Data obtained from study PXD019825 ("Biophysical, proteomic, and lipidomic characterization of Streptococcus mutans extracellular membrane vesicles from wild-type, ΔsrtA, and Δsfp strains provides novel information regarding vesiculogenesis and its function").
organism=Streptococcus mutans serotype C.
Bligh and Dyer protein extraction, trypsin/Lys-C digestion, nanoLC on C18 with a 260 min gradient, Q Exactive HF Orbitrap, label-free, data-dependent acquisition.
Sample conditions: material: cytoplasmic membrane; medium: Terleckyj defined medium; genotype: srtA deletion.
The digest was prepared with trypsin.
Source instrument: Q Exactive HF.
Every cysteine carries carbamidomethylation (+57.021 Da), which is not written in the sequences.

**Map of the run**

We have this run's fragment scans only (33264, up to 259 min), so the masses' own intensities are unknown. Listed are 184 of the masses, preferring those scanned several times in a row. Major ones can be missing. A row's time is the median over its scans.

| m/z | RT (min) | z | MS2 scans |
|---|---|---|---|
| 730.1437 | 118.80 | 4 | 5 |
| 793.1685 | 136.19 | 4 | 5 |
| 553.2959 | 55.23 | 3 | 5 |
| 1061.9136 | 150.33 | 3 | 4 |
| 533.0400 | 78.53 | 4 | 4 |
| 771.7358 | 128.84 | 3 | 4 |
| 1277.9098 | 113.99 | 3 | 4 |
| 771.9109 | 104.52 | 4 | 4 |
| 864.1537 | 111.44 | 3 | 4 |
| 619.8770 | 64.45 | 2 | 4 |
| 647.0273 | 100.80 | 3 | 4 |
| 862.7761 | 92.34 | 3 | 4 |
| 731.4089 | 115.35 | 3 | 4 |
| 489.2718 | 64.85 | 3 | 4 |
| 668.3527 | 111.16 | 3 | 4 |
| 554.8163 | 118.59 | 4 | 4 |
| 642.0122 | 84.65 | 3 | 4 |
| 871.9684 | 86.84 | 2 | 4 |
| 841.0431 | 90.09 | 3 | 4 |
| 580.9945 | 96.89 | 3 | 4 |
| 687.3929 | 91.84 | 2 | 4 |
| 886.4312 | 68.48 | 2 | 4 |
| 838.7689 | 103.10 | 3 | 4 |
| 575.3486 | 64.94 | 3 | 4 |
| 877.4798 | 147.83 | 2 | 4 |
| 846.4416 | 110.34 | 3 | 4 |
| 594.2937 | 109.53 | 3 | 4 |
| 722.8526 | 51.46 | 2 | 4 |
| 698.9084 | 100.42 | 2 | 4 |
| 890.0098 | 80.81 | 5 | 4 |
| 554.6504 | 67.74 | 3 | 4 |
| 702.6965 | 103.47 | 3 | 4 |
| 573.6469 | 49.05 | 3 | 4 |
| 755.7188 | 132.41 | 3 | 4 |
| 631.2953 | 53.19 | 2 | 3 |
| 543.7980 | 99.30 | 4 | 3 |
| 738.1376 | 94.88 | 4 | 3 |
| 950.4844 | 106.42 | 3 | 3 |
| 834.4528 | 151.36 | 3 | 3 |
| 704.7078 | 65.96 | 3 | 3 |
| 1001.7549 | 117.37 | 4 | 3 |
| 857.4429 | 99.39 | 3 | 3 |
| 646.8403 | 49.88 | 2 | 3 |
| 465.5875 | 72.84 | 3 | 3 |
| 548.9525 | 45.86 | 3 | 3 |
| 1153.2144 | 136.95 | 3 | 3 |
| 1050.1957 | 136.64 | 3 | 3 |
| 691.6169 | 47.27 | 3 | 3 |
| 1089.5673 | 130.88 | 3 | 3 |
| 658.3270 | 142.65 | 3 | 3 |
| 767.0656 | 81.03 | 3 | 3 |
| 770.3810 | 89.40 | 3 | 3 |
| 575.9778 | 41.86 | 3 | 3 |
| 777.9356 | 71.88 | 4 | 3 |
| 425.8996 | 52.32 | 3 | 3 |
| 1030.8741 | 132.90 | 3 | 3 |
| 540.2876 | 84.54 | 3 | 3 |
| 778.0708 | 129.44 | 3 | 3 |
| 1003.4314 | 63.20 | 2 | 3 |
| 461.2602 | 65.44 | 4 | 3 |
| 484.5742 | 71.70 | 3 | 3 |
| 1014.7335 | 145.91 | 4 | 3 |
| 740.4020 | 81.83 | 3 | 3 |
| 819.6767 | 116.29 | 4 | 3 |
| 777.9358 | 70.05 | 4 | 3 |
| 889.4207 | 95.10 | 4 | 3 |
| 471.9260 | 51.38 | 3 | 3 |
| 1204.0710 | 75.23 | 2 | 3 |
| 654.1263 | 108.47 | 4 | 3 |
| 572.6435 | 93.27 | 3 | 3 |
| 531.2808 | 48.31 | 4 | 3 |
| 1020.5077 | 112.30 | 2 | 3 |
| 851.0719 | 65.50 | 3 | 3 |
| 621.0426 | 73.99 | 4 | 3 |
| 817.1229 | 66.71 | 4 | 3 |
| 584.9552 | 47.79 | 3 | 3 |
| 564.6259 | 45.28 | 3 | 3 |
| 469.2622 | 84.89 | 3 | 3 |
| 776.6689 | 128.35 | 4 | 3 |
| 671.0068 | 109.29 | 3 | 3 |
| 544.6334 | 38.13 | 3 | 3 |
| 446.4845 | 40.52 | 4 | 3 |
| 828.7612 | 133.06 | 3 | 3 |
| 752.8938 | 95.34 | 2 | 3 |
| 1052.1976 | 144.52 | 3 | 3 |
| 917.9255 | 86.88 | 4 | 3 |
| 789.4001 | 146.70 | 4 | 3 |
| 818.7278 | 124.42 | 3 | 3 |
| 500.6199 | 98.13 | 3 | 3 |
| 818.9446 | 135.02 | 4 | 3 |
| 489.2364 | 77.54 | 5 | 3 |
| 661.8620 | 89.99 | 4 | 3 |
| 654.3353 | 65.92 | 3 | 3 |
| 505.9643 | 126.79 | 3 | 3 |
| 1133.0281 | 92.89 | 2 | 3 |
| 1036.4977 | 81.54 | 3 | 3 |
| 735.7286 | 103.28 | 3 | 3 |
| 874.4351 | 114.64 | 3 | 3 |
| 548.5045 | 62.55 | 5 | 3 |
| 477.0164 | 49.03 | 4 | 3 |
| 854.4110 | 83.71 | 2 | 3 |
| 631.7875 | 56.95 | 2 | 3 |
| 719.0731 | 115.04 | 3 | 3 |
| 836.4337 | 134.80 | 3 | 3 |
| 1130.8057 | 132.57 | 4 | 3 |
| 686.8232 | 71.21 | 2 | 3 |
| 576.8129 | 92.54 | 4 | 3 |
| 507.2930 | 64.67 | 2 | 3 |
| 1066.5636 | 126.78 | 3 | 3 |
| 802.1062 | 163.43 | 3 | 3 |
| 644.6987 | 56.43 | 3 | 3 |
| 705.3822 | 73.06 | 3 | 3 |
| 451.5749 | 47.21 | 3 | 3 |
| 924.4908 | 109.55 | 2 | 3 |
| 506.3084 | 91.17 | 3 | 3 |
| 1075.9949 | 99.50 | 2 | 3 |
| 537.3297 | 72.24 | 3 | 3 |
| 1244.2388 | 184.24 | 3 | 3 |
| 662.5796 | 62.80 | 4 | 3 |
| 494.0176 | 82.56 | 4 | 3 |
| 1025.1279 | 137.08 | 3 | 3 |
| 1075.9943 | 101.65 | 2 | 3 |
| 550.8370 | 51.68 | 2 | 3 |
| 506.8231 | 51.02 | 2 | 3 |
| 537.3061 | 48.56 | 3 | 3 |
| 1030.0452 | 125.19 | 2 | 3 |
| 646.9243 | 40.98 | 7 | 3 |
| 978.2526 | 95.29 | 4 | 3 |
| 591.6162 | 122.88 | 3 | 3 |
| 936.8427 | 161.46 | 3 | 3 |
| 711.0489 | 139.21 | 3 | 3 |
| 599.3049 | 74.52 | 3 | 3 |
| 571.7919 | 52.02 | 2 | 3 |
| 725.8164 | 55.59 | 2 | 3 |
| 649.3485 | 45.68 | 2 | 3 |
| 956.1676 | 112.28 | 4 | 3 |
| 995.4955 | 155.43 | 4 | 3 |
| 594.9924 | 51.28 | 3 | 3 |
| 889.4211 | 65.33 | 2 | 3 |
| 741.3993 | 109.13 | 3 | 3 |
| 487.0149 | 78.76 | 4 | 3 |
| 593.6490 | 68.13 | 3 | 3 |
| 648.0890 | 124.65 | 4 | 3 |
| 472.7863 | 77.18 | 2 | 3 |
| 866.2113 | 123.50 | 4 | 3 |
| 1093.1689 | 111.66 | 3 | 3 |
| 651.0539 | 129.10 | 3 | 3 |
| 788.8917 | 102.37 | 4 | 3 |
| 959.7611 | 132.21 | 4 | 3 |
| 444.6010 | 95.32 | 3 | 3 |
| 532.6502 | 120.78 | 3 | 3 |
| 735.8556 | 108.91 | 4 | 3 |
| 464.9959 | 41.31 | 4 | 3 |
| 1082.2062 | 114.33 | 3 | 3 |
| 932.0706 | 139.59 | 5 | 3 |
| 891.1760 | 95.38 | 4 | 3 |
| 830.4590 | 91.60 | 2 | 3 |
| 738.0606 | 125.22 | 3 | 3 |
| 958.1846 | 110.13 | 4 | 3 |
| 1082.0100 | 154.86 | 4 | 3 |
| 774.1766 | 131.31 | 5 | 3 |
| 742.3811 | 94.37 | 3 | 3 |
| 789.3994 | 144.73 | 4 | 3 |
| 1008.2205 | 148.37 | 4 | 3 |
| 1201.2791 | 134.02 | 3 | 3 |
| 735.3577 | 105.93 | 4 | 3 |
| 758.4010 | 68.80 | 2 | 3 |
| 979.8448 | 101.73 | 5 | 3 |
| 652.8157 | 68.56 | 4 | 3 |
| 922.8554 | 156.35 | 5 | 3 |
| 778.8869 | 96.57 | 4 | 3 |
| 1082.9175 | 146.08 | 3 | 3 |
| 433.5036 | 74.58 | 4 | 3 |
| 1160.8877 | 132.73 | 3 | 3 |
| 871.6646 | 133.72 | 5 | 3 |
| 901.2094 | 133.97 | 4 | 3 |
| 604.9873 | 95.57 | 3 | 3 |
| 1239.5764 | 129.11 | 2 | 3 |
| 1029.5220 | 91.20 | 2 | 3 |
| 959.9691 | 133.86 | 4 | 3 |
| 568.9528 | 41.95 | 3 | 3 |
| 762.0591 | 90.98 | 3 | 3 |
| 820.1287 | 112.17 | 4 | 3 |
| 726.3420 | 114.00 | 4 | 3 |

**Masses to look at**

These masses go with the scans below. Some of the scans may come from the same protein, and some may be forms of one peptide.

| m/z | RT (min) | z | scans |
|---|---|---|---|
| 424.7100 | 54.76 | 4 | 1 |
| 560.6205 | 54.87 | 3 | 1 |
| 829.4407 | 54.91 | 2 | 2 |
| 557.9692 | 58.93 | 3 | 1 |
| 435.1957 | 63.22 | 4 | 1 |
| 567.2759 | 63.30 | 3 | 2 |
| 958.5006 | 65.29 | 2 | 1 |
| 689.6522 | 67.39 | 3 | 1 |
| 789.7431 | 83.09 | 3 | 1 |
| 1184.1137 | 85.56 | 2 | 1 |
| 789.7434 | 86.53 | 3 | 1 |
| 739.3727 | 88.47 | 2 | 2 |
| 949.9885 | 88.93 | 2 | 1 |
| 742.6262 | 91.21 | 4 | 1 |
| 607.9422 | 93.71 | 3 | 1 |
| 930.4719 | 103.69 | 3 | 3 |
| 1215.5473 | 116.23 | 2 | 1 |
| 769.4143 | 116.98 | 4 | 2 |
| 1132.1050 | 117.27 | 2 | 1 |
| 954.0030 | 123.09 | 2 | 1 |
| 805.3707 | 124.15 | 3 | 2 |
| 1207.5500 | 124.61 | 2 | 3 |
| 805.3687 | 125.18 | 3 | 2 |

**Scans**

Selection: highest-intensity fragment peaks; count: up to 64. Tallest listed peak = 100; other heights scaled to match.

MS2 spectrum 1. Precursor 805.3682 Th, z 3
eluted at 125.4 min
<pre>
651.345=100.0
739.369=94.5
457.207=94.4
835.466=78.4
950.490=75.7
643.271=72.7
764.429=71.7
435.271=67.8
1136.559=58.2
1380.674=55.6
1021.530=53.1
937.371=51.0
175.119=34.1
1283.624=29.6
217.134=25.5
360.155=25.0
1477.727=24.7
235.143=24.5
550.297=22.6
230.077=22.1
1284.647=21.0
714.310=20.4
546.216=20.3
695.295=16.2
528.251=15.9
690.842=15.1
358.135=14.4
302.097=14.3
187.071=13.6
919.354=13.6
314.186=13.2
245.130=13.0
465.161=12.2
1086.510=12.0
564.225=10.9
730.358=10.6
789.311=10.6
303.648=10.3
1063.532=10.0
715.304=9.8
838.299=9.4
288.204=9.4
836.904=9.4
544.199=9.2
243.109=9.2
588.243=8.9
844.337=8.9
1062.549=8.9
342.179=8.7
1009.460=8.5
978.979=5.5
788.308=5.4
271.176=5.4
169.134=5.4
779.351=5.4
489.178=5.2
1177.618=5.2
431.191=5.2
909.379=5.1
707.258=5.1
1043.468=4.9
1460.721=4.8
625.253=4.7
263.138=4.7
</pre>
Match: VYGEDGGQMPPFDADALTDFIR [0.99]
Source protein: Phosphoglucomutase (IGS65_002860, A0AAX1K4R5)
Fragment annotation: 175.12 -> y1; 187.07 -> internal-GE; 230.08 -> internal-DGG; 235.14 -> a2; 243.11 -> internal-GGQ; 245.13 -> b2-H2O; 263.14 -> b2; 271.18 -> y2-NH3; 288.20 -> y2; 302.10 -> internal-GED; 342.18 -> internal-PPF; 358.14 -> internal-DGGQ; 360.16 -> internal-PFD; 431.19 -> b4-H2O; 435.27 -> y3; 457.21 -> internal-PPFD; 465.16 -> internal-YGED; 546.22 -> b5-H2O; 550.30 -> y4; 564.23 -> b5; 643.27 -> internal-PPFDAD; 651.35 -> y5; 690.84 -> y12 2+; 730.36 -> y13-H2O 2+; 739.37 -> y13 2+; 764.43 -> y6; 789.31 -> b8-NH3; 835.47 -> y7; 909.38 -> a9; 919.35 -> b9-H2O; 937.37 -> b9; 950.49 -> y8; 1021.53 -> y9; 1136.56 -> y10; 1283.62 -> y11; 1380.67 -> y12; 1477.73 -> y13

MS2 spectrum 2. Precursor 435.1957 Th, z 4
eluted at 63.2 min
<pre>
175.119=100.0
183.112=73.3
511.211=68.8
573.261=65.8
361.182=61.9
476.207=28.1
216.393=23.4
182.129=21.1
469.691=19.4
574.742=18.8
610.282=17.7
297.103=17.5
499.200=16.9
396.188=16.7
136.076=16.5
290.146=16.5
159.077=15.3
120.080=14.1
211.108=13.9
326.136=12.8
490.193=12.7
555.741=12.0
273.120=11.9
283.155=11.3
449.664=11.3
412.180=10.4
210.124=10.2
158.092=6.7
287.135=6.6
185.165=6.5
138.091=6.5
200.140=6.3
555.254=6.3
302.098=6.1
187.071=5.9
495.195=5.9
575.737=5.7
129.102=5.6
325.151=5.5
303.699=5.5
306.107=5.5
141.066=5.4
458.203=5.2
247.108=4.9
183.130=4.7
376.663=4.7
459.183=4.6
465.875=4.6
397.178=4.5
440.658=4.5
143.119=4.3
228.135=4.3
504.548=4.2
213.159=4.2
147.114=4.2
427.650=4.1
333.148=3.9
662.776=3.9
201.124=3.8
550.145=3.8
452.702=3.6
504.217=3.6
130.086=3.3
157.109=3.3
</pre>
Match: QVDADVLVATDPDADR with a calcium ion in place of two protons (+37.947 Da); the site is not settled [0.90]
Source protein: Phosphoglucomutase (IGS65_002860, A0AAX1K4R5)
Fragment annotation: 157.11 -> y1-H2O; 158.09 -> y1-NH3; 159.08 -> internal-DA-CO; 175.12 -> y1; 185.17 -> internal-VL-CO; 187.07 -> internal-DA; 200.14 -> a2; 210.12 -> b2-H2O; 211.11 -> b2-NH3; 213.16 -> internal-VL; 228.14 -> b2; 273.12 -> y2-NH3; 287.14 -> y5 2+; 290.15 -> y2; 302.10 -> internal-DAD; 325.15 -> b3-H2O; 326.14 -> b3-NH3; 361.18 -> y3; 396.19 -> b4-H2O; 397.18 -> b4-NH3; 440.66 -> y8-H2O 2+; 449.66 -> y8 2+; 458.20 -> y4-H2O; 459.18 -> y4-NH3; 476.21 -> y4; 490.19 -> y9-H2O 2+; 499.20 -> y9 2+; 511.21 -> b5-H2O; 555.25 -> y5-H2O; 555.74 -> y10 2+; 573.26 -> y5; 610.28 -> b6-H2O

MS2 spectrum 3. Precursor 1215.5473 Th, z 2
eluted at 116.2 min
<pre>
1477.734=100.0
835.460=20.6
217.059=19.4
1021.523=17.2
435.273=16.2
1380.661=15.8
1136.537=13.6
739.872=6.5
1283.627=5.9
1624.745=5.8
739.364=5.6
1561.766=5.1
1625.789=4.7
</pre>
Compared with scan 1, the neutral mass is about 16.00 Da heavier. Shared peaks include that scan's y3, y7, y9, y10, y11, y12, y13 and y13 2+.
Match: VYGEDGGQM[Oxidation]PPFDADALTDFIR [0.90]
Source protein: Phosphoglucomutase (IGS65_002860, A0AAX1K4R5)
Fragment annotation: 435.27 -> y3; 739.36 -> y13 2+; 739.87 -> y13 2+ M+1; 835.46 -> y7; 1021.52 -> y9; 1136.54 -> y10; 1283.63 -> y11; 1380.66 -> y12; 1477.73 -> y13; 1624.75 -> y14

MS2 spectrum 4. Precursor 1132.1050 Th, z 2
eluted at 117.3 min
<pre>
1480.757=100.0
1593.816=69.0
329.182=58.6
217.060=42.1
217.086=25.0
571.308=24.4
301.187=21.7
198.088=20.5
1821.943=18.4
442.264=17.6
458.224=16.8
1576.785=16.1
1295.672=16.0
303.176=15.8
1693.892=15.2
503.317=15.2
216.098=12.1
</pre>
Match: ASGLIEVIGE[Methyl]AVDTDYLKEVK [0.15]; ASGLIEVIGEAVD[Methyl]TDYLKEVK [0.10]; ASGLIEVIGEAVDTD[Methyl]YLKEVK [0.10]
The doubt is over which residue is modified.
Source protein: Phosphoglucomutase (IGS65_002860, A0AAX1K4R5), if the peptide is right
Fragment annotation, assuming the first: 198.09 -> b3-H2O; 216.10 -> b3; 301.19 -> a4; 329.18 -> b4; 442.26 -> b5; 503.32 -> y4; 571.31 -> b6; 1480.76 -> y13; 1821.94 -> y16

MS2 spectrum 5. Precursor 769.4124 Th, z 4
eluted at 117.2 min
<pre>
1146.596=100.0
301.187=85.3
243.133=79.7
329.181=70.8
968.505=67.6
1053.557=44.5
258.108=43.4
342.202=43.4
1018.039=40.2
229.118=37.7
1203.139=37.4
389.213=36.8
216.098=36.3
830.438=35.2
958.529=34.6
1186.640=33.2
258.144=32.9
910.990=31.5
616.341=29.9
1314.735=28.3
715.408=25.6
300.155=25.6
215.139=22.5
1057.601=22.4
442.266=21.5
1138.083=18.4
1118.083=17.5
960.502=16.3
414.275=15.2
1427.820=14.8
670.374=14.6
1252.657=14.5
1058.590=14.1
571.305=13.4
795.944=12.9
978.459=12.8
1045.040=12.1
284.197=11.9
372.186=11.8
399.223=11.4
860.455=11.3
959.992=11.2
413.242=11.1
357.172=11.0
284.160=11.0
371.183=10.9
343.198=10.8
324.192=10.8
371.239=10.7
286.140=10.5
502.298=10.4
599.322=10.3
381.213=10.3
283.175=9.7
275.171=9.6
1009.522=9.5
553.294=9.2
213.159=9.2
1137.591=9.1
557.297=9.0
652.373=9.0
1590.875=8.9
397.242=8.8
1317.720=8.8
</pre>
Match: unassigned

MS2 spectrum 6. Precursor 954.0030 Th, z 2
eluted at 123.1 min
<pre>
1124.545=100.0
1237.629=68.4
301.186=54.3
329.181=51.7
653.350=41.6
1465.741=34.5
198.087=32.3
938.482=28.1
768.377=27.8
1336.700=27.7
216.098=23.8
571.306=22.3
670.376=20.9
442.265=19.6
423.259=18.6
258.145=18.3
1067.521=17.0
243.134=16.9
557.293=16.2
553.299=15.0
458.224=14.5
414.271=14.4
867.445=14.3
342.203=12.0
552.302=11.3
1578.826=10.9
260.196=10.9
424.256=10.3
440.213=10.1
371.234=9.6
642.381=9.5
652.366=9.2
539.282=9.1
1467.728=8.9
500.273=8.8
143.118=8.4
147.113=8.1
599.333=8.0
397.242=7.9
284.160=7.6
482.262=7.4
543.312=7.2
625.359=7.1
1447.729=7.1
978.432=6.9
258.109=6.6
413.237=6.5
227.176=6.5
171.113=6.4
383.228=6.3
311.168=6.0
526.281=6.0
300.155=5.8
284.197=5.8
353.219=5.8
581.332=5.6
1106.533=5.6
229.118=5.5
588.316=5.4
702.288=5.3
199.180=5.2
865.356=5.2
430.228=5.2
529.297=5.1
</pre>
Match: not identified

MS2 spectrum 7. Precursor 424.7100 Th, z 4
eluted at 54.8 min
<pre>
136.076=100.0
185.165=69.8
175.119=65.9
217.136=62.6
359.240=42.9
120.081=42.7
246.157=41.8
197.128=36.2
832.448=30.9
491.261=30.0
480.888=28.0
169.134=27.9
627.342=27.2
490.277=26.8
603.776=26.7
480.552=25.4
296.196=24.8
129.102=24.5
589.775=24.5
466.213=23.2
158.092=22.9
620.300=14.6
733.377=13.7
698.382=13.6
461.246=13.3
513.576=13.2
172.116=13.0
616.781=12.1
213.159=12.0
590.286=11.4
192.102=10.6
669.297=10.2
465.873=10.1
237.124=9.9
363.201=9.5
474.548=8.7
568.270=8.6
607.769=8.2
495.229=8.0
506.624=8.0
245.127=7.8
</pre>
Match: IVYTPLHGTGEMLAR + a calcium ion in place of two protons (+37.947 Da) (site open) [0.40]
Source protein: Phosphoglucomutase (IGS65_002860, A0AAX1K4R5), if the peptide is right
Fragment annotation: 136.08 -> Y immonium; 158.09 -> y1-NH3; 175.12 -> y1; 185.17 -> a2; 213.16 -> b2; 246.16 -> y2; 359.24 -> y3; 490.28 -> y4; 495.23 -> y13 3+; 603.78 -> b11 2+; 669.30 -> b12 2+

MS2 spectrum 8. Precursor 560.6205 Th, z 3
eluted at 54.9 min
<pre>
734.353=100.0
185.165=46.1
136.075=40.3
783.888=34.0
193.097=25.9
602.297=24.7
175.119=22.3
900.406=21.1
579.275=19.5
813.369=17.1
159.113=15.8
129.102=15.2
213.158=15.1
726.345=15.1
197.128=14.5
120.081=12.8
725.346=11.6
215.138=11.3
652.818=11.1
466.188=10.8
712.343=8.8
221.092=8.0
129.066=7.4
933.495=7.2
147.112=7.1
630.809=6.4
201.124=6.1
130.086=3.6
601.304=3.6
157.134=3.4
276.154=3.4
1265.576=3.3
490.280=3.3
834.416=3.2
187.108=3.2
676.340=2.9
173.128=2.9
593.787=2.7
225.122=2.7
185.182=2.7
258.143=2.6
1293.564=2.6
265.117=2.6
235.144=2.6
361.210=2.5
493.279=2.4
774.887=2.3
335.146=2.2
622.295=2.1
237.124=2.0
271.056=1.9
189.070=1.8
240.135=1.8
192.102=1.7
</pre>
Match: unassigned

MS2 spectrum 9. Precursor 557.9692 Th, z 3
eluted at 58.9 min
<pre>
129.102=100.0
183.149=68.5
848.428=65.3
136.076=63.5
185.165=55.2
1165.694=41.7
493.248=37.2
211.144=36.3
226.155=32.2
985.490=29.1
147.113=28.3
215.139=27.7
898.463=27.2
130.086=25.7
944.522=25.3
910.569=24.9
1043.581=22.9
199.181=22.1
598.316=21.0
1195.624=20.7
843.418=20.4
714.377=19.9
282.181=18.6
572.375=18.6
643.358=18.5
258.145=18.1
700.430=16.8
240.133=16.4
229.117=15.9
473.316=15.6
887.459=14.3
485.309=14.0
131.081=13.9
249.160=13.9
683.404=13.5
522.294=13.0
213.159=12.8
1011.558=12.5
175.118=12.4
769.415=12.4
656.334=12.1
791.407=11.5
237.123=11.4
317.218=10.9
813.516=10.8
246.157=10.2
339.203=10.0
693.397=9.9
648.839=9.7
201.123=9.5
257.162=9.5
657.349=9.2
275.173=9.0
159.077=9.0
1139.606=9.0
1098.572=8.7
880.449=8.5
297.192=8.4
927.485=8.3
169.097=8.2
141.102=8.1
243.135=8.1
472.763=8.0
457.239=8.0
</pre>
Match: IVYTPLHGTGE[Methyl]MLAR [0.80]
Source protein: Phosphoglucomutase (IGS65_002860, A0AAX1K4R5), if the peptide is right
Fragment annotation: 136.08 -> Y immonium; 175.12 -> y1; 185.17 -> a2; 213.16 -> b2; 246.16 -> y2; 493.25 -> y9 2+; 598.32 -> y11 2+; 648.84 -> y12 2+; 791.41 -> y7; 848.43 -> y8; 985.49 -> y9; 1098.57 -> y10; 1195.62 -> y11

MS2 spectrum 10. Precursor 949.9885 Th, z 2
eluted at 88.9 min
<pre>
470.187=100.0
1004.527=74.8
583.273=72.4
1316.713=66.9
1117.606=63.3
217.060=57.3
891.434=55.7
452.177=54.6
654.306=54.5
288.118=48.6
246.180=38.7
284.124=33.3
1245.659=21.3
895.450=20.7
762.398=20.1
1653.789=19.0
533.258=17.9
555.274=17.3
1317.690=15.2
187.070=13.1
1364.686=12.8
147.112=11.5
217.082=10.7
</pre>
Match: [Gln->pyro-Glu]-QATEGLAQLIETKGDDVK [0.99]
Source protein: Phosphoglucomutase (IGS65_002860, A0AAX1K4R5)
Fragment annotation: 147.11 -> y1; 187.07 -> internal-EG; 246.18 -> y2; 284.12 -> b3; 288.12 -> internal-TEG; 452.18 -> b5-H2O; 470.19 -> b5; 533.26 -> y5; 555.27 -> a6; 583.27 -> b6; 654.31 -> b7; 762.40 -> y7; 891.43 -> y8; 895.45 -> b9; 1004.53 -> y9; 1117.61 -> y10; 1245.66 -> y11; 1316.71 -> y12; 1653.79 -> b16

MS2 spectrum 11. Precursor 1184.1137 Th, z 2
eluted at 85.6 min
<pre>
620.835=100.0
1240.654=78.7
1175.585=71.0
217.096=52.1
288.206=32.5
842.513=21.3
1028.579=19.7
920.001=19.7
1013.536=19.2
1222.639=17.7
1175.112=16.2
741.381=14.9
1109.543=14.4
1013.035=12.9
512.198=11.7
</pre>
Match: QVDADVLVATDPDADRLGVEIR [0.90]
Source protein: Phosphoglucomutase (IGS65_002860, A0AAX1K4R5)
Fragment annotation: 288.21 -> y2; 512.20 -> b5-NH3; 620.84 -> y11 2+; 741.38 -> b7; 842.51 -> y7; 920.00 -> y17 2+; 1013.04 -> y19 2+; 1013.54 -> y19 2+ M+1; 1028.58 -> y9; 1109.54 -> b11-H2O; 1175.11 -> parent-H2O 2+; 1175.59 -> parent-NH3 2+; 1222.64 -> y11-H2O; 1240.65 -> y11

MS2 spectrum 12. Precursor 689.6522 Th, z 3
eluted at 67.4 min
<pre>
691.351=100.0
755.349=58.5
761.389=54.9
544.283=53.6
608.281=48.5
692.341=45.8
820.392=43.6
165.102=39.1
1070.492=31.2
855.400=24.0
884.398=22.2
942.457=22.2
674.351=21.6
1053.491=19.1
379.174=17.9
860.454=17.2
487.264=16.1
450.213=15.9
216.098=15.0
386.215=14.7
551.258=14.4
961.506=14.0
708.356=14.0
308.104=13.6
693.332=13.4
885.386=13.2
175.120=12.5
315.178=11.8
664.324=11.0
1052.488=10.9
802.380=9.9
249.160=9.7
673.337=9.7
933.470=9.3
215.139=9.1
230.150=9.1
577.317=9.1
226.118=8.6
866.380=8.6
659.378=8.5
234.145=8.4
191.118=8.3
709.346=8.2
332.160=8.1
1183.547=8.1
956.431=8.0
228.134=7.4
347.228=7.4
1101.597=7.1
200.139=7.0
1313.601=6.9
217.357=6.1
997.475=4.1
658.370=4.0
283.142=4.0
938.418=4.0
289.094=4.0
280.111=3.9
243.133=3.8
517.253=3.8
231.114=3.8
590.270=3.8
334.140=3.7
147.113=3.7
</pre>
Match: TKEDAFYTNLEFGTAGM[Oxidation]R [0.99]
Source protein: Phosphoglucomutase (IGS65_002860, A0AAX1K4R5)
Fragment annotation: 175.12 -> y1; 230.15 -> b2; 315.18 -> y3-CH4SO; 334.14 -> internal-DAF; 379.17 -> y3; 386.22 -> y4-CH4SO; 450.21 -> y4; 487.26 -> y5-CH4SO; 544.28 -> y6-CH4SO; 551.26 -> y5; 590.27 -> y6-H2O; 608.28 -> y6; 691.35 -> y7-CH4SO; 755.35 -> y7; 820.39 -> y8-CH4SO; 855.40 -> b7; 866.38 -> y8-H2O; 884.40 -> y8; 938.42 -> b8-H2O; 956.43 -> b8; 997.48 -> y9; 1052.49 -> b9-H2O; 1070.49 -> b9; 1183.55 -> b10

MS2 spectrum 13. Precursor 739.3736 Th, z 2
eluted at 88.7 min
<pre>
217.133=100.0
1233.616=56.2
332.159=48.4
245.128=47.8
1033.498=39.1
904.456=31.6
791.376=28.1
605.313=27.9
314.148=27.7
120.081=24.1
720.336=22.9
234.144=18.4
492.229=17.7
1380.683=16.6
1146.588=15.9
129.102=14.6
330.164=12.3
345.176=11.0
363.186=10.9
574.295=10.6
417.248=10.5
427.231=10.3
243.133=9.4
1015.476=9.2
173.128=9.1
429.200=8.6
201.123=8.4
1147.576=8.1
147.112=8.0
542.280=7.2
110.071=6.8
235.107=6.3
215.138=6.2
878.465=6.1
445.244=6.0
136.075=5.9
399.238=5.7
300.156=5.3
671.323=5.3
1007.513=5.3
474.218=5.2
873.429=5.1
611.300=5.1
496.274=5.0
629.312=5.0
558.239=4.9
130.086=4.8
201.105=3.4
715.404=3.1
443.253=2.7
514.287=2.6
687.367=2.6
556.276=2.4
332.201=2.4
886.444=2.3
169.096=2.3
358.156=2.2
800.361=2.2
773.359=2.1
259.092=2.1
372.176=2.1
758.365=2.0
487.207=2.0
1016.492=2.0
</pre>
Match: PFSIELADLEESK [0.99]
Source protein: Phosphoglucomutase (IGS65_002860, A0AAX1K4R5)
Fragment annotation: 120.08 -> F immonium; 129.10 -> y1-H2O; 130.09 -> y1-NH3; 147.11 -> y1; 173.13 -> internal-SI-CO; 201.12 -> internal-SI; 215.14 -> internal-IE-CO; 217.13 -> a2; 234.14 -> y2; 235.11 -> internal-FS; 243.13 -> internal-IE; 245.13 -> b2; 259.09 -> internal-EE; 300.16 -> internal-LAD; 314.15 -> b3-H2O; 330.16 -> internal-SIE; 332.16 -> b3; 345.18 -> y3-H2O; 358.16 -> internal-DLE; 363.19 -> y3; 372.18 -> internal-LEE; 417.25 -> a4; 427.23 -> b4-H2O; 445.24 -> b4; 474.22 -> y4-H2O; 492.23 -> y4; 556.28 -> b5-H2O; 605.31 -> y5; 687.37 -> b6; 720.34 -> y6; 773.36 -> y7-H2O; 791.38 -> y7; 873.43 -> b8; 886.44 -> y8-H2O; 904.46 -> y8; 1033.50 -> y9; 1146.59 -> y10; 1233.62 -> y11; 1380.68 -> y12

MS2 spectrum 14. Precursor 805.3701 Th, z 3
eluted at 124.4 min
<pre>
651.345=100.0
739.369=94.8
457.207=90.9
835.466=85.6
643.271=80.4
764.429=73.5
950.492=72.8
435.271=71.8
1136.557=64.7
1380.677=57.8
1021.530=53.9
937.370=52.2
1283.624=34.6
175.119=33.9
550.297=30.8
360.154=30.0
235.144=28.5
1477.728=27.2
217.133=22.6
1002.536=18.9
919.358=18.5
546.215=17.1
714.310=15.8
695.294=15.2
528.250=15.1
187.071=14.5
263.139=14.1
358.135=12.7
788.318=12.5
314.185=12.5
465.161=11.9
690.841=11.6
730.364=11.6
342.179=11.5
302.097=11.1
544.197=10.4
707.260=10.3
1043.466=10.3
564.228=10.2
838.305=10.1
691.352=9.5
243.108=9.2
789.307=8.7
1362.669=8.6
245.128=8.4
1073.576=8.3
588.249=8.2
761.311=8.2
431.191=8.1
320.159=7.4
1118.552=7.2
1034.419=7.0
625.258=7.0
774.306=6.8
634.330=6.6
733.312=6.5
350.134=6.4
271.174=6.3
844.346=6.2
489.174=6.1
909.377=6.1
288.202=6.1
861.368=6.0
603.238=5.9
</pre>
The same precursor as scan 1. Recurring here: scan 1's y8, y9, y10, y11, y12, y12 2+, y13 and y13 2+.
Match: VYGEDGGQMPPFDADALTDFIR [0.99]
Source protein: Phosphoglucomutase (IGS65_002860, A0AAX1K4R5)
Fragment annotation: 175.12 -> y1; 187.07 -> internal-GE; 235.14 -> a2; 243.11 -> internal-GGQ; 245.13 -> b2-H2O; 263.14 -> b2; 271.17 -> y2-NH3; 288.20 -> y2; 302.10 -> internal-GED; 320.16 -> b3; 342.18 -> internal-PPF; 350.13 -> internal-YGE; 358.14 -> internal-DGGQ; 360.15 -> internal-PFD; 431.19 -> b4-H2O; 435.27 -> y3; 457.21 -> internal-PPFD; 465.16 -> internal-YGED; 546.22 -> b5-H2O; 550.30 -> y4; 564.23 -> b5; 603.24 -> b6-H2O; 643.27 -> internal-PPFDAD; 651.35 -> y5; 690.84 -> y12 2+; 730.36 -> y13-H2O 2+; 739.37 -> y13 2+; 764.43 -> y6; 788.32 -> b8-H2O; 789.31 -> b8-NH3; 835.47 -> y7; 909.38 -> a9; 919.36 -> b9-H2O; 937.37 -> b9; 950.49 -> y8; 1021.53 -> y9; 1034.42 -> b10; 1118.55 -> y10-H2O; 1136.56 -> y10; 1283.62 -> y11; 1362.67 -> y12-H2O; 1380.68 -> y12; 1477.73 -> y13

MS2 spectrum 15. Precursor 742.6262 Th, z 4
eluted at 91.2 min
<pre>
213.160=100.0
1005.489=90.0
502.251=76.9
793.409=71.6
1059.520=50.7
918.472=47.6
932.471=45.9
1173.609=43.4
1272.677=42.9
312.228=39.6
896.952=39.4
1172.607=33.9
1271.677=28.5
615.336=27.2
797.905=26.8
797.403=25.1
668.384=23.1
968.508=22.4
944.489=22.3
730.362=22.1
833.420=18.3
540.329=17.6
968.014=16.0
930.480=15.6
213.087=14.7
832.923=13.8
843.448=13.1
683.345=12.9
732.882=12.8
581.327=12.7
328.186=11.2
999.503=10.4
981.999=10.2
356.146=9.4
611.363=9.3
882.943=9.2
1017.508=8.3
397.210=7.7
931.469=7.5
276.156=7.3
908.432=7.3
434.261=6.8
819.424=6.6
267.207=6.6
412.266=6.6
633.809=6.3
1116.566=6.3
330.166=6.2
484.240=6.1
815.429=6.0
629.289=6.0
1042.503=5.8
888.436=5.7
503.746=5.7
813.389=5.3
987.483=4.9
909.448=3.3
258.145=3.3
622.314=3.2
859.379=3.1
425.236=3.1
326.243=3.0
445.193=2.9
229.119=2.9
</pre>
Match: unknown

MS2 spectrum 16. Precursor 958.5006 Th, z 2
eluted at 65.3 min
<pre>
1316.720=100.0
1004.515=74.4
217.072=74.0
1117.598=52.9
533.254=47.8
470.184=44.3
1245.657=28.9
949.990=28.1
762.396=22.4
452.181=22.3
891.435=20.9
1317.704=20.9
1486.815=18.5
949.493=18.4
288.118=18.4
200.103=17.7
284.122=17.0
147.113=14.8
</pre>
Relative to scan 10, the neutral mass is about 17.02 Da heavier. Recurring here: scan 10's y1, y5, y7, y8, y9, y10, y11 and y12.
Match: QATEGLAQLIETKGDDVK [0.99]
Source protein: Phosphoglucomutase (IGS65_002860, A0AAX1K4R5)
Fragment annotation: 147.11 -> y1; 200.10 -> b2; 284.12 -> b3-NH3; 288.12 -> internal-TEG; 470.18 -> b5-NH3; 533.25 -> y5; 762.40 -> y7; 891.44 -> y8; 949.49 -> parent-H2O 2+; 949.99 -> parent-NH3 2+; 1004.52 -> y9; 1117.60 -> y10; 1245.66 -> y11; 1316.72 -> y12; 1486.82 -> y14

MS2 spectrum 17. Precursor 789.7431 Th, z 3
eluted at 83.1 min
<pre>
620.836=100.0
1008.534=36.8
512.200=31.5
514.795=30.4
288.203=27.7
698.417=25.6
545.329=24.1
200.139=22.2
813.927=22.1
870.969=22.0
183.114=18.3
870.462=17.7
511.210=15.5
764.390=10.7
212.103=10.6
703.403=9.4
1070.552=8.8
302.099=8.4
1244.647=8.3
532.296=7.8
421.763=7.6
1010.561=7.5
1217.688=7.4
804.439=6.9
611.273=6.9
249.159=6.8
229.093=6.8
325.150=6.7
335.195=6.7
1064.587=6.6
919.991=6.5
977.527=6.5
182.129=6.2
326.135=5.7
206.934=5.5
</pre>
Same neutral mass as scan 11, at another charge, but 2 min earlier. Shared peaks include that scan's y2, y11 2+ and y17 2+.
Match: QVDADVLVATDPDADRLGVEIR [0.90]
Source protein: Phosphoglucomutase (IGS65_002860, A0AAX1K4R5)
Fragment annotation: 200.14 -> a2; 288.20 -> y2; 302.10 -> internal-DAD; 325.15 -> b3-H2O; 326.14 -> b3-NH3; 335.20 -> y6-NH3 2+; 421.76 -> y7 2+; 511.21 -> b5-H2O; 512.20 -> b5-NH3; 514.80 -> y9 2+; 611.27 -> b6-NH3; 620.84 -> y11 2+; 764.39 -> y14 2+; 813.93 -> y15 2+; 870.46 -> y16 2+; 870.97 -> y16 2+ M+1; 919.99 -> y17 2+; 977.53 -> y18 2+; 1010.56 -> y9-H2O; 1070.55 -> y20 2+

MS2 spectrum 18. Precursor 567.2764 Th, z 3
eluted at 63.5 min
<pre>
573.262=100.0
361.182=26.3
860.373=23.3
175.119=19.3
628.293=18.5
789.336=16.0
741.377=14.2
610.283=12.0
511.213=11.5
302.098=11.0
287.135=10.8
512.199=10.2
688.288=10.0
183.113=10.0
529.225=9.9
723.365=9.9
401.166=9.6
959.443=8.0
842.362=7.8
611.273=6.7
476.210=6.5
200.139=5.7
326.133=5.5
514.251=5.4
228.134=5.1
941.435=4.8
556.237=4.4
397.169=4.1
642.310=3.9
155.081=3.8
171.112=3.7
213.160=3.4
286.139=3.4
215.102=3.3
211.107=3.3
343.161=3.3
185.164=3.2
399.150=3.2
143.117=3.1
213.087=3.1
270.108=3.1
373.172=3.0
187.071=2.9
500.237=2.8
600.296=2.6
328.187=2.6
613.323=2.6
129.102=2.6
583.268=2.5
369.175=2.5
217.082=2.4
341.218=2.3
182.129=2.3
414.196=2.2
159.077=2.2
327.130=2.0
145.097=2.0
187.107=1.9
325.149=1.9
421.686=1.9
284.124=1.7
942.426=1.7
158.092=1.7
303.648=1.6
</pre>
Against scan 2, this peptide measures about 37.95 Da lighter. The peaks in common include scan 2's b2, y1, y3, y4, y5 and y5 2+.
Match: QVDADVLVATDPDADR [0.99]
Source protein: Phosphoglucomutase (IGS65_002860, A0AAX1K4R5)
Fragment annotation: 143.12 -> internal-VA-CO; 158.09 -> y1-NH3; 159.08 -> internal-DA-CO; 171.11 -> internal-VA; 175.12 -> y1; 185.16 -> internal-VL-CO; 187.07 -> internal-DA; 187.11 -> internal-VD-CO; 200.14 -> a2; 211.11 -> b2-NH3; 213.09 -> internal-DP; 213.16 -> internal-VL; 215.10 -> internal-VD; 217.08 -> internal-TD; 228.13 -> b2; 284.12 -> internal-PDA; 286.14 -> internal-VDA; 287.14 -> y5 2+; 302.10 -> internal-DAD; 325.15 -> b3-H2O; 326.13 -> b3-NH3; 328.19 -> internal-DVL; 343.16 -> b3; 361.18 -> y3; 397.17 -> b4-NH3; 399.15 -> internal-DPDA; 401.17 -> internal-VDAD; 414.20 -> b4; 421.69 -> y8-H2O 2+; 476.21 -> y4; 511.21 -> b5-H2O; 512.20 -> b5-NH3; 529.23 -> b5; 556.24 -> y5-NH3; 573.26 -> y5; 600.30 -> a6; 610.28 -> b6-H2O; 611.27 -> b6-NH3; 628.29 -> b6; 688.29 -> y6; 723.37 -> b7-H2O; 741.38 -> b7; 789.34 -> y7; 842.36 -> y8-H2O; 860.37 -> y8; 941.44 -> y9-H2O; 959.44 -> y9

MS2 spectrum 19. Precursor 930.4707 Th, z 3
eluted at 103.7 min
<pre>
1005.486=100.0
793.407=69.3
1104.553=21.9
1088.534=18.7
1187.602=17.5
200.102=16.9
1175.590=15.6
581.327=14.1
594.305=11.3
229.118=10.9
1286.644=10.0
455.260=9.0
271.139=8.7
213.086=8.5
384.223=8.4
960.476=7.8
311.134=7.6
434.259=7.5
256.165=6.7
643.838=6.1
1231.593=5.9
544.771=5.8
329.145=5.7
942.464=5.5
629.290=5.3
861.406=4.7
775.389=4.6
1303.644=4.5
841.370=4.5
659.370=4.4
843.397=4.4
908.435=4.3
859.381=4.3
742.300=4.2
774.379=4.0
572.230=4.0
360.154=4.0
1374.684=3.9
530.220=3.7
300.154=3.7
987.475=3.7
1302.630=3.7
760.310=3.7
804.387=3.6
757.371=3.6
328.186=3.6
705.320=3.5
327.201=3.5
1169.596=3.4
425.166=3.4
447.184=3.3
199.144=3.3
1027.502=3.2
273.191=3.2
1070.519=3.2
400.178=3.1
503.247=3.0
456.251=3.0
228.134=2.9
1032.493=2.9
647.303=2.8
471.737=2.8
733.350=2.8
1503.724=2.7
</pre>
Match: ALAQAGFDSVQVVEAQAVPDPDFSTVK [0.99]
Source protein: Phosphoglucomutase (IGS65_002860, A0AAX1K4R5)
Fragment annotation: 199.14 -> internal-VV; 200.10 -> internal-AQ; 213.09 -> internal-PD; 228.13 -> internal-VQ; 229.12 -> internal-VE; 256.17 -> b3; 271.14 -> internal-AQA; 300.15 -> internal-VEA; 311.13 -> internal-EAQ-H2O; 327.20 -> internal-VQV; 328.19 -> internal-VVE; 329.15 -> internal-EAQ; 360.15 -> internal-PDF; 384.22 -> b4; 400.18 -> internal-EAQA; 425.17 -> internal-PDPD; 434.26 -> y4; 447.18 -> internal-PDFS; 455.26 -> b5; 503.25 -> y9 2+; 572.23 -> internal-PDPDF; 581.33 -> y5; 647.30 -> internal-PDFSTV; 774.38 -> b8; 775.39 -> y7-H2O; 793.41 -> y7; 843.40 -> b9-H2O; 861.41 -> b9; 908.44 -> y8; 942.46 -> b10-H2O; 960.48 -> b10; 987.48 -> y9-H2O; 1005.49 -> y9; 1070.52 -> b11-H2O; 1088.53 -> b11; 1104.55 -> y10; 1169.60 -> b12-H2O; 1175.59 -> y11; 1187.60 -> b12; 1303.64 -> y12; 1374.68 -> y13; 1503.72 -> y14

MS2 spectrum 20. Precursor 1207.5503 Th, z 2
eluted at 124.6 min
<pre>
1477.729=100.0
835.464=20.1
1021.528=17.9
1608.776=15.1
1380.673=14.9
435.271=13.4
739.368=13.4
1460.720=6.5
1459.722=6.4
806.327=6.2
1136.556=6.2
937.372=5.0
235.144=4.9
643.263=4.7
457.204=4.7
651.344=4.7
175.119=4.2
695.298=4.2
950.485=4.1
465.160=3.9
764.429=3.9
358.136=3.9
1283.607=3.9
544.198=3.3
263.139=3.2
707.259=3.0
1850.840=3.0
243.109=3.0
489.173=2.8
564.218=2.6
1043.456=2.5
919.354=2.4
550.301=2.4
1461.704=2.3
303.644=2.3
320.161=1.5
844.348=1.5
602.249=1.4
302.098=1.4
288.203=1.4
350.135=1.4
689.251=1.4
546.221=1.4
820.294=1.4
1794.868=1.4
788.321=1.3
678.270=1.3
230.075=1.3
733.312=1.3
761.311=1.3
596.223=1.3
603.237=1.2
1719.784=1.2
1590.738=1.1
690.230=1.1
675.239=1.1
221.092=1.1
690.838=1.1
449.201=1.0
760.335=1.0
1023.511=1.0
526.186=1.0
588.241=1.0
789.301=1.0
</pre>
The same neutral mass as scan 14, in a different charge state and at about the same time. The peaks in common include that scan's y8, y9, y10, y11, y12, y12 2+, y13 and y13 2+.
Match: VYGEDGGQMPPFDADALTDFIR [0.99]
Source protein: Phosphoglucomutase (IGS65_002860, A0AAX1K4R5)
Fragment annotation: 175.12 -> y1; 221.09 -> internal-YG; 230.08 -> internal-DGG; 235.14 -> a2; 243.11 -> internal-GGQ; 263.14 -> b2; 288.20 -> y2; 302.10 -> internal-GED; 320.16 -> b3; 350.14 -> internal-YGE; 358.14 -> internal-DGGQ; 435.27 -> y3; 449.20 -> b4; 457.20 -> internal-PPFD; 465.16 -> internal-YGED; 546.22 -> b5-H2O; 550.30 -> y4; 603.24 -> b6-H2O; 651.34 -> y5; 678.27 -> b7; 690.84 -> y12 2+; 739.37 -> y13 2+; 764.43 -> y6; 788.32 -> b8-H2O; 789.30 -> b8-NH3; 806.33 -> b8; 835.46 -> y7; 919.35 -> b9-H2O; 937.37 -> b9; 950.49 -> y8; 1021.53 -> y9; 1136.56 -> y10; 1283.61 -> y11; 1380.67 -> y12; 1459.72 -> y13-H2O; 1460.72 -> y13-NH3; 1477.73 -> y13; 1590.74 -> y14-H2O; 1608.78 -> y14; 1719.78 -> y15-NH3

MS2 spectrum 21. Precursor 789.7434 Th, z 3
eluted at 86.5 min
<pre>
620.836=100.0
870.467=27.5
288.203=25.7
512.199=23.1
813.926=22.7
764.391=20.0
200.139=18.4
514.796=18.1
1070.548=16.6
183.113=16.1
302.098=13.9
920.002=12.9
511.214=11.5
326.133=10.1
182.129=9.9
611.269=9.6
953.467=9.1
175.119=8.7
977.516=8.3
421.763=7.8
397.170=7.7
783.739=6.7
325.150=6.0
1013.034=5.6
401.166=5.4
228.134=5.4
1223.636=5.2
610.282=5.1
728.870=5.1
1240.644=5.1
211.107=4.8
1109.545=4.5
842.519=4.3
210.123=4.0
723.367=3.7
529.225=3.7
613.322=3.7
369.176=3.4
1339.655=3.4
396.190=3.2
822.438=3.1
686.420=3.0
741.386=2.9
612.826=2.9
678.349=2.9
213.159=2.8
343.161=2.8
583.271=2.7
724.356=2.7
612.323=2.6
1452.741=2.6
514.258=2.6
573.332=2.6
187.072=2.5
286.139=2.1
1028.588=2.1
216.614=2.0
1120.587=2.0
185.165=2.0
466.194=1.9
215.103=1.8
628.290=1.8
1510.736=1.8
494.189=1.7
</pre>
The same precursor as scan 17, but 3 min later. Shared peaks include scan 17's y9 2+, y11 2+, y14 2+, y15 2+, y16 2+, y17 2+, y18 2+ and y20 2+.
Match: QVDADVLVATDPDADRLGVEIR [0.99]
Source protein: Phosphoglucomutase (IGS65_002860, A0AAX1K4R5)
Fragment annotation: 175.12 -> y1; 185.17 -> internal-VL-CO; 187.07 -> internal-DA; 200.14 -> a2; 210.12 -> b2-H2O; 211.11 -> b2-NH3; 213.16 -> internal-VL; 215.10 -> internal-VD; 228.13 -> b2; 286.14 -> internal-VDA; 288.20 -> y2; 302.10 -> internal-DAD; 325.15 -> b3-H2O; 326.13 -> b3-NH3; 343.16 -> b3; 396.19 -> b4-H2O; 397.17 -> b4-NH3; 401.17 -> internal-VDAD; 421.76 -> y7 2+; 511.21 -> b5-H2O; 512.20 -> b5-NH3; 514.80 -> y9 2+; 529.23 -> b5; 573.33 -> y5; 610.28 -> b6-H2O; 611.27 -> b6-NH3; 612.32 -> y11-NH3 2+; 612.83 -> y11-NH3 2+ M+1; 613.32 -> y11-NH3 2+ M+2; 620.84 -> y11 2+; 628.29 -> b6; 678.35 -> y12 2+; 686.42 -> y6; 723.37 -> b7-H2O; 724.36 -> b7-NH3; 728.87 -> y13 2+; 764.39 -> y14 2+; 783.74 -> parent-H2O 3+; 813.93 -> y15 2+; 822.44 -> b8-H2O; 842.52 -> y7; 870.47 -> y16 2+; 920.00 -> y17 2+; 977.52 -> y18 2+; 1013.03 -> y19 2+; 1028.59 -> y9; 1070.55 -> y20 2+; 1109.55 -> b11-H2O; 1223.64 -> y11-NH3; 1510.74 -> y14-NH3

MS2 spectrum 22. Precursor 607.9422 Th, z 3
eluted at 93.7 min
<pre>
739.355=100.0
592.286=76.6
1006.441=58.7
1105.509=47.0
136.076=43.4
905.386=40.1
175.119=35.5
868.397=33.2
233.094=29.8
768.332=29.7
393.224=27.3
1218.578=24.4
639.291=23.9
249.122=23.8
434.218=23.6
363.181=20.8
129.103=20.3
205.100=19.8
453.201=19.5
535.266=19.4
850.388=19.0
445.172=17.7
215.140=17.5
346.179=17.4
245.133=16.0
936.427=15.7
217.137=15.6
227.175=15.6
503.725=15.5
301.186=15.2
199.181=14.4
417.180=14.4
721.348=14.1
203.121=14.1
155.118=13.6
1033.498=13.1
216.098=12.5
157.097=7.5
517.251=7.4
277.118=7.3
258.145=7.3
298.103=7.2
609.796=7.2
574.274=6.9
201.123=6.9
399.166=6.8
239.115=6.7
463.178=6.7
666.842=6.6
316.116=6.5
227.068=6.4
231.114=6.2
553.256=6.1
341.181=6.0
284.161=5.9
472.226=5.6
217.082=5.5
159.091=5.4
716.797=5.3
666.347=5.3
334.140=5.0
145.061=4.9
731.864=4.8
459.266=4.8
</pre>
Match: EDAFYTNLEFGTAGMR [0.99]
Source protein: Phosphoglucomutase (IGS65_002860, A0AAX1K4R5)
Fragment annotation: 136.08 -> Y immonium; 175.12 -> y1; 216.10 -> internal-TN; 217.08 -> a2; 227.07 -> b2-H2O; 249.12 -> internal-EF-CO; 277.12 -> internal-EF; 298.10 -> b3-H2O; 316.12 -> b3; 334.14 -> internal-DAF; 363.18 -> y3; 434.22 -> y4; 445.17 -> b4-H2O; 463.18 -> b4; 517.25 -> y5-H2O; 535.27 -> y5; 574.27 -> y6-H2O; 592.29 -> y6; 721.35 -> y7-H2O; 739.36 -> y7; 850.39 -> y8-H2O; 868.40 -> y8
Another precursor seems to contribute: SGLTMLIVTHEMDFAR (3+), giving 145.06 -> b2; 258.15 -> b3; 393.22 -> y3; 639.29 -> y5; 768.33 -> y6; 1006.44 -> y8; 1105.51 -> y9

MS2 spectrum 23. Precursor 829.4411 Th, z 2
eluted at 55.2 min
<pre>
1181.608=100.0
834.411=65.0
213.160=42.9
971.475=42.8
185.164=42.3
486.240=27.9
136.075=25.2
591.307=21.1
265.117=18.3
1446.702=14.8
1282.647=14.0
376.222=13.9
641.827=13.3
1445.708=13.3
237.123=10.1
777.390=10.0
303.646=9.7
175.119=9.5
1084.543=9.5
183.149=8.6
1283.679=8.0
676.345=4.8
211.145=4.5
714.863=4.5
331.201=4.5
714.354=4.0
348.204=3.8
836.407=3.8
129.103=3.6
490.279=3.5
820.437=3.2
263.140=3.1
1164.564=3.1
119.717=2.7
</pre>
Match: IVYTPLHGTGEMLAR [0.99]
Source protein: Phosphoglucomutase (IGS65_002860, A0AAX1K4R5)
Fragment annotation: 136.08 -> Y immonium; 175.12 -> y1; 183.15 -> internal-PL-CO; 185.16 -> a2; 211.15 -> internal-PL; 213.16 -> b2; 237.12 -> internal-YT-CO; 263.14 -> internal-VY; 265.12 -> internal-YT; 348.20 -> internal-PLH; 376.22 -> b3; 486.24 -> y9 2+; 490.28 -> y4; 591.31 -> y11 2+; 641.83 -> y12 2+; 676.35 -> y6; 714.35 -> y13-H2O 2+; 714.86 -> y13-NH3 2+; 777.39 -> y7; 820.44 -> parent-H2O 2+; 834.41 -> y8; 971.48 -> y9; 1084.54 -> y10; 1164.56 -> y11-NH3; 1181.61 -> y11; 1282.65 -> y12; 1445.71 -> y13; 1446.70 -> y13 M+1

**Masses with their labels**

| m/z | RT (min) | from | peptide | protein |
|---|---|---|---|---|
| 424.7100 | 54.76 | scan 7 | IVYTPLHGTGEMLAR and a calcium ion in place of two protons (+37.947 Da), position not fixed by the fragments (only a guess) | Phosphoglucomutase (A0AAX1K4R5), if the peptide is right |
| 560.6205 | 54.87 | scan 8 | no label | - |
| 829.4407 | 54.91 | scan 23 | IVYTPLHGTGEMLAR | Phosphoglucomutase (A0AAX1K4R5) |
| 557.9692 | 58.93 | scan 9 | IVYTPLHGTGE[Methyl]MLAR (uncertain) | Phosphoglucomutase (A0AAX1K4R5), if the peptide is right |
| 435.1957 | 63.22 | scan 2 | QVDADVLVATDPDADR and a calcium ion in place of two protons (+37.947 Da), position not fixed by the fragments | Phosphoglucomutase (A0AAX1K4R5) |
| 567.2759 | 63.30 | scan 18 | QVDADVLVATDPDADR | Phosphoglucomutase (A0AAX1K4R5) |
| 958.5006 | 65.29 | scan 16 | QATEGLAQLIETKGDDVK | Phosphoglucomutase (A0AAX1K4R5) |
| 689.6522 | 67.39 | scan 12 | TKEDAFYTNLEFGTAGM[Oxidation]R | Phosphoglucomutase (A0AAX1K4R5) |
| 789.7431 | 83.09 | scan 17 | QVDADVLVATDPDADRLGVEIR | Phosphoglucomutase (A0AAX1K4R5) |
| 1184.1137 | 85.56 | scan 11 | QVDADVLVATDPDADRLGVEIR | Phosphoglucomutase (A0AAX1K4R5) |
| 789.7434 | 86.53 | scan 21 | QVDADVLVATDPDADRLGVEIR | Phosphoglucomutase (A0AAX1K4R5) |
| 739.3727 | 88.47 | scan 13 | PFSIELADLEESK | Phosphoglucomutase (A0AAX1K4R5) |
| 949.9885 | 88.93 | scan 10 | [Gln->pyro-Glu]-QATEGLAQLIETKGDDVK | Phosphoglucomutase (A0AAX1K4R5) |
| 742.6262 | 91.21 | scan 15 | no label | - |
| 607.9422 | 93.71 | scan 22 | EDAFYTNLEFGTAGMR | Phosphoglucomutase (A0AAX1K4R5) |
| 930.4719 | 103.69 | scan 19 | ALAQAGFDSVQVVEAQAVPDPDFSTVK | Phosphoglucomutase (A0AAX1K4R5) |
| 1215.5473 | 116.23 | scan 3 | VYGEDGGQM[Oxidation]PPFDADALTDFIR | Phosphoglucomutase (A0AAX1K4R5) |
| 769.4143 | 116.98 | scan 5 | no label | - |
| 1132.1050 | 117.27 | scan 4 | ASGLIEVIGE[Methyl]AVDTDYLKEVK (only a guess) | Phosphoglucomutase (A0AAX1K4R5), if the peptide is right |
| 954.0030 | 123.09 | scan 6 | no label | - |
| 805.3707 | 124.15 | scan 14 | VYGEDGGQMPPFDADALTDFIR | Phosphoglucomutase (A0AAX1K4R5) |
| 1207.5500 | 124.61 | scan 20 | VYGEDGGQMPPFDADALTDFIR | Phosphoglucomutase (A0AAX1K4R5) |
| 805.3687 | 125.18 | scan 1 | VYGEDGGQMPPFDADALTDFIR | Phosphoglucomutase (A0AAX1K4R5) |

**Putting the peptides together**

- Scans 1, 2, 3, 10, 11, 12, 13, 14, 16, 17, 18, 19, 20, 21, 22 and 23: 9 peptides of Phosphoglucomutase (IGS65_002860, A0AAX1K4R5). These scans cover residues 31-48, 65-82, 155-176, 181-193, 232-246, 248-274 and 293-314 of its 571 residues. Scans 4, 7 and 9 may belong here too.